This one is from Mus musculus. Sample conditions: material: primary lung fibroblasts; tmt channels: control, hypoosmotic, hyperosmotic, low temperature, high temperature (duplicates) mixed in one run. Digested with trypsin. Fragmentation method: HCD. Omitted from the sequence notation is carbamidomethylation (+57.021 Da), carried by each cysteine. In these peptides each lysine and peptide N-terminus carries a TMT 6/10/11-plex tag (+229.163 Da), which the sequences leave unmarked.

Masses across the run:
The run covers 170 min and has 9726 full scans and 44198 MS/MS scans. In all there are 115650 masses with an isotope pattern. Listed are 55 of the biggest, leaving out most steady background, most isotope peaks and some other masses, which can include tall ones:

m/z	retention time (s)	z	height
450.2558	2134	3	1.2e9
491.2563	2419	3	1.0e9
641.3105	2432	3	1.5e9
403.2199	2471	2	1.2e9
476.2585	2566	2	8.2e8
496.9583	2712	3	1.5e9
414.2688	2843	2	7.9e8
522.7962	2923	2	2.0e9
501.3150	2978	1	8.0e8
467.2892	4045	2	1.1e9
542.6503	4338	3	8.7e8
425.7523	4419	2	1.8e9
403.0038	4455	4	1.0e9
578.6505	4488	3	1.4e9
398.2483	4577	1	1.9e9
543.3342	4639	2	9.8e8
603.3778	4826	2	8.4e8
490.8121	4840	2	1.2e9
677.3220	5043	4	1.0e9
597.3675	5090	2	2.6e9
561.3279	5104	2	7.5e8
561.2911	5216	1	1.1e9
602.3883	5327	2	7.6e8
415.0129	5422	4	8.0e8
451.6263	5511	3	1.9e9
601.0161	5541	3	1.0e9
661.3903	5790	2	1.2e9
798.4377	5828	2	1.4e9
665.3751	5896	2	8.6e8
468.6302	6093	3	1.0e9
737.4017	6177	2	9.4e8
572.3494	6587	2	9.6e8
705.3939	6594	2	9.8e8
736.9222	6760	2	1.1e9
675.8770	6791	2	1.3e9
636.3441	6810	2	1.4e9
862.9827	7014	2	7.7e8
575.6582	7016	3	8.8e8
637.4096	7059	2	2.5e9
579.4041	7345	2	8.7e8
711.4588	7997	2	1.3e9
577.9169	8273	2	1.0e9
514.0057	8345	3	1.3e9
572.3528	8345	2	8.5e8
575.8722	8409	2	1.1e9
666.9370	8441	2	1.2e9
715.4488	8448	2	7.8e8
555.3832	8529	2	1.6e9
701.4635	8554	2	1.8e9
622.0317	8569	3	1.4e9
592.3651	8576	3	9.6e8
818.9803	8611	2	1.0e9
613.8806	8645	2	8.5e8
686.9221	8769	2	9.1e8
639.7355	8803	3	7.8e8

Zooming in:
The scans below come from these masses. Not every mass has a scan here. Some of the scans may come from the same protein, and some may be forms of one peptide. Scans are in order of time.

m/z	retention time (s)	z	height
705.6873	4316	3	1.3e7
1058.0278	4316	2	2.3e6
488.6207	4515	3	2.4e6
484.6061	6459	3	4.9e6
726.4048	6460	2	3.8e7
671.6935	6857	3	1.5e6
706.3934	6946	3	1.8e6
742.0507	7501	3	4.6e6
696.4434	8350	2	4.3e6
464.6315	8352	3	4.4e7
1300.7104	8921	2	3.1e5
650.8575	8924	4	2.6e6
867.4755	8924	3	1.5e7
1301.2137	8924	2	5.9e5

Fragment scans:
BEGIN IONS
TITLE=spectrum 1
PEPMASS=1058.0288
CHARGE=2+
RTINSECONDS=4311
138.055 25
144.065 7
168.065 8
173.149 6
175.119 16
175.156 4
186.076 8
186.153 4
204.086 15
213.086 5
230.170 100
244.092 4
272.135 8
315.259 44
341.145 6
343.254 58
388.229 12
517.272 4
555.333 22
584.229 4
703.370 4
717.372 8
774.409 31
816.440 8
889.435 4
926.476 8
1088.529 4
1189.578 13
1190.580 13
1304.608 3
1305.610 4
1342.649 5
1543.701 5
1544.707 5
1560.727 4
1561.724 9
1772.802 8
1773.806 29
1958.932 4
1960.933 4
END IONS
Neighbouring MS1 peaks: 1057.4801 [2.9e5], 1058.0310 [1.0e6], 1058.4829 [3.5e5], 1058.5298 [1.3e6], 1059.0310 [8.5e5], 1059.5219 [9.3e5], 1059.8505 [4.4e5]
Best match: LPDQQDTAQDASVEVNR 0.99
From: Golgin subfamily A member 3 (Golga3, P55937)
Peak assignments:
y1 175.119
y3 388.229
y4 517.272
y6 703.370
y7 774.409
y8 889.435
y10 1088.529
y11 1189.578
y12 1304.608
y14 1560.727
y16 1772.802
b1 343.254
b3 555.333
b6 926.476
y2-NH3 272.135
y14-NH3 1543.701
a1 315.259
int PD 213.086
int DQ 244.092
int PDQ 341.145
int PDQQD 584.229
tag ion 230.170
y11 isotope 1190.580
y12 isotope 1305.610
y14-NH3 isotope 1544.707

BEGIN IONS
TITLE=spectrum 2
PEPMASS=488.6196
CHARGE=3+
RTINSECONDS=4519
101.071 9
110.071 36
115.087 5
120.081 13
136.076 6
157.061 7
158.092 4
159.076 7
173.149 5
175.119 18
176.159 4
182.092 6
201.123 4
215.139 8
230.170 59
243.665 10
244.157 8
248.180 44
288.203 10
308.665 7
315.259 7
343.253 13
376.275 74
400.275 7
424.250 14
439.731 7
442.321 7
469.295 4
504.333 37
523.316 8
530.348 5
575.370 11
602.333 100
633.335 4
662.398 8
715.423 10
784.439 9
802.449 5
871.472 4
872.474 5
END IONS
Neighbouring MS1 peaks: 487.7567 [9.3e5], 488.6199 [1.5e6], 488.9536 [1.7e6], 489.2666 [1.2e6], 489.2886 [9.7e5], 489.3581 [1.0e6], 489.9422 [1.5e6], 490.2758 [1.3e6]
Best match: LGSDLSSAQK 0.99
From: a variant or close relative of Golgin subfamily A member 3 (Golga3, P55937)
Peak assignments:
y1 376.275
y2 504.333
y3 575.370
y4 662.398
b1 343.253
b2 400.275
b4 602.333
b5 715.423
b6 802.449
y2-NH3++ 244.157
b3-H2O 469.295
b6-H2O 784.439
b7-H2O 871.472
a1 315.259
int SA 159.076
int LS 201.123
Q immonium 101.071
tag ion 230.170
b7-H2O isotope 872.474

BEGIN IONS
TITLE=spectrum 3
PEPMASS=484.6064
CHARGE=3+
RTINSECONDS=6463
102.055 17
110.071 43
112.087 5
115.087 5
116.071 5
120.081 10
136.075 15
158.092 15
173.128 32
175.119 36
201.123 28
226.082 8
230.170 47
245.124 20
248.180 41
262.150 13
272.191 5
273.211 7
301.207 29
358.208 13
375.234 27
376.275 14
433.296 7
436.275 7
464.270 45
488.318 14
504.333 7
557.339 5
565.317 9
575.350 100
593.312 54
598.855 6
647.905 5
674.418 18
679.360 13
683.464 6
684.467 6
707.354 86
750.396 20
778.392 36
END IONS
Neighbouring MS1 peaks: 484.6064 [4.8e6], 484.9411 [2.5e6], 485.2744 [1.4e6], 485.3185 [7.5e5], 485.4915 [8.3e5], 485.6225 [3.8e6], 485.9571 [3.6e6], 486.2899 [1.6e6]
Best match: AYENAVSILSR 0.99
From: Golgin subfamily A member 3 (Golga3, P55937)
Peak assignments:
y1 175.119
y2 262.150
y3 375.234
y4 488.318
y5 575.350
y6 674.418
b1 301.207
b2 464.270
b3 593.312
b4 707.354
b5 778.392
y1-NH3 158.092
y2-NH3 245.124
y3-NH3 358.208
y5-H2O 557.339
a1 273.211
a2 436.275
a3 565.317
a4 679.360
a5 750.396
int SI-CO 173.128
int SI 201.123
E immonium 102.055
R-NH3 immonium 112.087
Y immonium 136.075
tag ion 230.170

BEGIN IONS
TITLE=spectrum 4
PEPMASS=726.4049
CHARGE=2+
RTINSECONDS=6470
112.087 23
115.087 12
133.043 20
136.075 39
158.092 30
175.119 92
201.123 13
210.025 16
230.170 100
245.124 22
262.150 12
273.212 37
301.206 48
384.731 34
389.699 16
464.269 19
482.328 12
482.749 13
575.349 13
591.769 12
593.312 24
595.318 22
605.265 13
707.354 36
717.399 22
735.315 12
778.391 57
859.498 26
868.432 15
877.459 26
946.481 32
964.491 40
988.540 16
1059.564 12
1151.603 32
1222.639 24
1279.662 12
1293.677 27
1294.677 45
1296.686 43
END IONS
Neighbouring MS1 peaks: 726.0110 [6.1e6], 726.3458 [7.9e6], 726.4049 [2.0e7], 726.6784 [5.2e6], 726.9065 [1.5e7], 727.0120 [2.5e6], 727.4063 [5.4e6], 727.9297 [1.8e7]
The same neutral mass as scan 3, in a different charge state and at about the same time. Recurring here: that scan's b1, b2, b3, b4, b5, y1, y2 and y5.
Best match: AYENAVSILSR 0.99
From: Golgin subfamily A member 3 (Golga3, P55937)
Peak assignments:
y1 175.119
y2 262.150
y5 575.349
y8 859.498
y9 988.540
y10 1151.603
b1 301.206
b2 464.269
b3 593.312
b4 707.354
b5 778.391
b6 877.459
b7 964.491
y1-NH3 158.092
y2-NH3 245.124
b7-H2O 946.481
b8-H2O 1059.564
a1 273.212
p-H2O++ 717.399
int SI 201.123
R-NH3 immonium 112.087
Y immonium 136.075
tag ion 230.170

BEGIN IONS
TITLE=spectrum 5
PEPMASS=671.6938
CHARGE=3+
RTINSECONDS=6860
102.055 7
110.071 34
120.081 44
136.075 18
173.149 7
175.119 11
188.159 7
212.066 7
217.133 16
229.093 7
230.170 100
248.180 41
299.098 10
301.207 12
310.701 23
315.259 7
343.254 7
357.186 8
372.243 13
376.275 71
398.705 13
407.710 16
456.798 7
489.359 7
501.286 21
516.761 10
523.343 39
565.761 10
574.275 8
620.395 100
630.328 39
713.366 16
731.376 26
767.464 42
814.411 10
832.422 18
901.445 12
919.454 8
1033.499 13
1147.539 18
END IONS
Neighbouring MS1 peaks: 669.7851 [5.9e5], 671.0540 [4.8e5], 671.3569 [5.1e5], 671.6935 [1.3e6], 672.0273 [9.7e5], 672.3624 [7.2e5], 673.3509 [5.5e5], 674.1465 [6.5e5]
Best match: AAEETTSNNVFPFK 0.99
From: SH3 domain-binding protein 2 (Sh3bp2, Q06649)
Peak assignments:
y1 376.275
y2 523.343
y3 620.395
y3++ 310.701
y4 767.464
b1 301.207
b2 372.243
b3 501.286
b4 630.328
b5 731.376
b6 832.422
b7 919.454
b8 1033.499
b9 1147.539
b5-H2O 713.366
b6-H2O 814.411
b7-H2O 901.445
int NN 229.093
E immonium 102.055
F immonium 120.081
tag ion 230.170

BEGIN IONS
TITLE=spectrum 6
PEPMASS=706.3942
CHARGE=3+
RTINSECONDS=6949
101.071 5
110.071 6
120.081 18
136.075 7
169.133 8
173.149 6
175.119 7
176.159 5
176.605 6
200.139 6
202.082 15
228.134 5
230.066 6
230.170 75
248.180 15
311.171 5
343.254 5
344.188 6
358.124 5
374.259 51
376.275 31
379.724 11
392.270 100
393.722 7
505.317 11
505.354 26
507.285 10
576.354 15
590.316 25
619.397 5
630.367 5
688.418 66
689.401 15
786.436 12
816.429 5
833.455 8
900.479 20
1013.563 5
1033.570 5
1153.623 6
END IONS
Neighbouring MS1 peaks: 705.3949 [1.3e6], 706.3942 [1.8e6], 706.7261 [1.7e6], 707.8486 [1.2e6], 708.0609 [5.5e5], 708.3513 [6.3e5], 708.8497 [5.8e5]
Best match: ISCPVNIASIQEAEK 0.99
From: Thioredoxin domain-containing protein 16 (Txndc16, Q7TN22)
Peak assignments:
y1 376.275
y2 505.317
y3 576.354
y5 833.455
y7 1033.570
b1 343.254
b3 590.316
b5 786.436
b6 900.479
b7 1013.563
y5-NH3 816.429
b9-H2O 1153.623
int PVN 311.171
Q immonium 101.071
tag ion 230.170

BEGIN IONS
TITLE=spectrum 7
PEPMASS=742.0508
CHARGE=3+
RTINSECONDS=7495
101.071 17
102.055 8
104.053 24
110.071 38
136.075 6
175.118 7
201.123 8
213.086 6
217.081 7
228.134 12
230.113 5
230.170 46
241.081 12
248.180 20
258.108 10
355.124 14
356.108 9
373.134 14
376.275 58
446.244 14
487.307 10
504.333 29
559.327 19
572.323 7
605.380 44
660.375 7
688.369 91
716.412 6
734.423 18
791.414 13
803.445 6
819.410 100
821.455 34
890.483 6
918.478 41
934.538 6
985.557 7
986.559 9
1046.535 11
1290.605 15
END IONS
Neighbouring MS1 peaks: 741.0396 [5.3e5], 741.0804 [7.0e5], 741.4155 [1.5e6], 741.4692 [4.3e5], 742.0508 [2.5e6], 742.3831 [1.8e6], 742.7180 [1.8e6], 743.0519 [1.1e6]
Best match: SELEMVQEDLSETQK 0.99
From: Golgin subfamily A member 3 (Golga3, P55937)
Peak assignments:
y1 376.275
y2 504.333
y3 605.380
y4 734.423
y5 821.455
y6 934.538
b2 446.244
b3 559.327
b4 688.369
b5 819.410
b6 918.478
b7 1046.535
b9 1290.605
y2-NH3 487.307
y4-H2O 716.412
y5-H2O 803.445
a4 660.375
a5 791.414
a6 890.483
int LS 201.123
int SE 217.081
int VQ 228.134
int TQ 230.113
int QE 258.108
int QED-H2O 355.124
int QED 373.134
Q immonium 101.071
E immonium 102.055
M immonium 104.053
tag ion 230.170

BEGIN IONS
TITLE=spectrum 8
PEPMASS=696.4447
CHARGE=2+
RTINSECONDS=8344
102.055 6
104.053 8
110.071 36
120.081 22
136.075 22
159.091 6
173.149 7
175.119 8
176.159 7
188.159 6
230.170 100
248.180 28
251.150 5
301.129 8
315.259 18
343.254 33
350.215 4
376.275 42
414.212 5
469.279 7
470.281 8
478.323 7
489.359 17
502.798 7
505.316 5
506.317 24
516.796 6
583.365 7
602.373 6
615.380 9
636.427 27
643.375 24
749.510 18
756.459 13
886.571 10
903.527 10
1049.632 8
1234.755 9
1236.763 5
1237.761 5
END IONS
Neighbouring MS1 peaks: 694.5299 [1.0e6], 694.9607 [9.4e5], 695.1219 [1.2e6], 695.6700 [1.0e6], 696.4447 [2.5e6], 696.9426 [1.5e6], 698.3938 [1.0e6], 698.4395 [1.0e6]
Best match: LYHLFLK 0.99
From: Succinate--CoA ligase [GDP-forming] subunit beta, mitochondrial (Suclg2, Q9Z2I8)
Peak assignments:
y1 376.275
y2 489.359
y3 636.427
y4 749.510
y5 886.571
y6 1049.632
b1 343.254
b2 506.317
b3 643.375
b4 756.459
b5 903.527
a1 315.259
a2 478.323
a3 615.380
int HL 251.150
int YH 301.129
int YHL 414.212
H immonium 110.071
F immonium 120.081
Y immonium 136.075
tag ion 230.170

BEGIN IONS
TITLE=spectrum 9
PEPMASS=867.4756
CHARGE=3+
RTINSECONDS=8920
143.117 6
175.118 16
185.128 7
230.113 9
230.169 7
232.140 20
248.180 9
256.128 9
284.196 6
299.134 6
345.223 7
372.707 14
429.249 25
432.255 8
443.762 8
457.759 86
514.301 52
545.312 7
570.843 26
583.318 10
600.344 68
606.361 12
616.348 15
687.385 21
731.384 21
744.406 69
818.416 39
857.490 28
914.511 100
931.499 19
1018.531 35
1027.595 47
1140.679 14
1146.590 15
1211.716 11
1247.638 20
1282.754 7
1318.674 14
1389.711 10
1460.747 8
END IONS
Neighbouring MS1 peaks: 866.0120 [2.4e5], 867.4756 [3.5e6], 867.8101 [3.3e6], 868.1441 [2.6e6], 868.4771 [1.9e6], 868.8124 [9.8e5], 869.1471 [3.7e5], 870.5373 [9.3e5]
Best match: DLSAAGIGLLAAATQSLSMPASLGR 0.99
From: Matrin-3 (Matr3, Q8K310)
Peak assignments:
y1 175.118
y2 232.140
y3 345.223
y4 432.255
y6 600.344
y7 731.384
y8 818.416
y9 931.499
y10 1018.531
y11 1146.590
y12 1247.638
y13 1318.674
y14 1389.711
y15 1460.747
b3 545.312
b4 616.348
b5 687.385
b6 744.406
b7 857.490
b8 914.511
b9 1027.595
b10 1140.679
b11 1211.716
b12 1282.754
y6-NH3 583.318
int LA 185.128
int TQ 230.113
int PAS 256.128
int IGL 284.196
tag ion 230.169

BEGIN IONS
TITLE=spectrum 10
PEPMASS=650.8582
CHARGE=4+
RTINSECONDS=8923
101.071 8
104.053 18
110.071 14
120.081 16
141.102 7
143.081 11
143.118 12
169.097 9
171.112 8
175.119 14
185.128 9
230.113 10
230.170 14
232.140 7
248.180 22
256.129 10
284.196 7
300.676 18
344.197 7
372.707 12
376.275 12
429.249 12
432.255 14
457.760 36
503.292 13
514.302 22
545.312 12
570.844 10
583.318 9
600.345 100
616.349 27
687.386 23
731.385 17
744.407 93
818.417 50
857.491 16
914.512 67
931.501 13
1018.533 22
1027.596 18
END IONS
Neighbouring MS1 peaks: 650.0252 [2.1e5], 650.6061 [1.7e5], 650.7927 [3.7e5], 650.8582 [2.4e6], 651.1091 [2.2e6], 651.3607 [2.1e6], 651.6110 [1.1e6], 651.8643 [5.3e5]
The same neutral mass as scan 9, in a different charge state and at about the same time. Shared peaks include that scan's y1, y2, y4, y6, y7, y8, y9 and y10.
Best match: DLSAAGIGLLAAATQSLSMPASLGR 0.90
From: Matrin-3 (Matr3, Q8K310)
Peak assignments:
y1 175.119
y2 232.140
y4 432.255
y5 503.292
y6 600.345
y6++ 300.676
y7 731.385
y8 818.417
y9 931.501
y10 1018.533
b3 545.312
b4 616.349
b5 687.386
b6 744.407
b7 857.491
b8 914.512
b9 1027.596
y6-NH3 583.318
int PA-CO 141.102
int AA 143.081
int GI-CO 143.118
int PA 169.097
int GI 171.112
int LA 185.128
int TQ 230.113
int PAS 256.129
int IGL 284.196
Q immonium 101.071
M immonium 104.053
tag ion 230.170

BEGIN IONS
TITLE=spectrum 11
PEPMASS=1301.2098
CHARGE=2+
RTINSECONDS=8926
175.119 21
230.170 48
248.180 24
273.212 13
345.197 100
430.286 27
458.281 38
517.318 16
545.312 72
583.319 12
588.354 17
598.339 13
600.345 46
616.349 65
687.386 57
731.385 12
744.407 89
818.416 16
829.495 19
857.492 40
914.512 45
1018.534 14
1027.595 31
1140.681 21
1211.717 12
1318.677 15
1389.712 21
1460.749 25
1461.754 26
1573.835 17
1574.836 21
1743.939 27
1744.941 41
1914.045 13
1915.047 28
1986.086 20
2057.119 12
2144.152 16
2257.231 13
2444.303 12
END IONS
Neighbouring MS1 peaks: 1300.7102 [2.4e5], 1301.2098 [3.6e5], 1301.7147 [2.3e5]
Best match: DLSAAGIGLLAAATQSLSMPASLGR isolated at M+1 0.90
From: Matrin-3 (Matr3, Q8K310)
Peak assignments:
y1 175.119
y6 600.345
y7 731.385
y8 818.416
y10 1018.534
y13 1318.677
y14 1389.712
y15 1460.749
y16 1573.835
y18 1743.939
y20 1914.045
b1 345.197
b2 458.281
b3 545.312
b4 616.349
b5 687.386
b6 744.407
b7 857.492
b8 914.512
b9 1027.595
b10 1140.681
b11 1211.717
y6-NH3 583.319
b4-H2O 598.339
a2 430.286
a3 517.318
a4 588.354
a7 829.495
tag ion 230.170
y15 isotope 1461.754
y16 isotope 1574.836
y18 isotope 1744.941
y20 isotope 1915.047

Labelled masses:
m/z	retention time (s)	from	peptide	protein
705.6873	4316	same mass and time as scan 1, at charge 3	LPDQQDTAQDASVEVNR	Golga3
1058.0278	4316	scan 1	LPDQQDTAQDASVEVNR	Golga3
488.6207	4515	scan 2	LGSDLSSAQK	a variant or close relative of Golga3
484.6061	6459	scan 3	AYENAVSILSR	Golga3
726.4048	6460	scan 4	AYENAVSILSR	Golga3
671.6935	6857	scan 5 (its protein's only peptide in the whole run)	AAEETTSNNVFPFK	Sh3bp2 (rests on one peptide)
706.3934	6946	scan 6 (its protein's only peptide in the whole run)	ISCPVNIASIQEAEK	Txndc16 (rests on one peptide)
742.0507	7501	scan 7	SELEMVQEDLSETQK	Golga3
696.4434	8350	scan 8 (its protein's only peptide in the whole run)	LYHLFLK	Suclg2 (rests on one peptide)
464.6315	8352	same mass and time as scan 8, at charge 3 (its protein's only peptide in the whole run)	LYHLFLK	Suclg2 (rests on one peptide)
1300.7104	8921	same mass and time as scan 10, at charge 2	DLSAAGIGLLAAATQSLSMPASLGR	Matr3
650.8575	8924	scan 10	DLSAAGIGLLAAATQSLSMPASLGR	Matr3
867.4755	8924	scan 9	DLSAAGIGLLAAATQSLSMPASLGR	Matr3
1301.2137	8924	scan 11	DLSAAGIGLLAAATQSLSMPASLGR isolated at M+1	Matr3

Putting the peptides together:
- Scans 1, 2, 3, 4 and 7: 4 peptides of Golgin subfamily A member 3 (Golga3, P55937) or of its close relatives.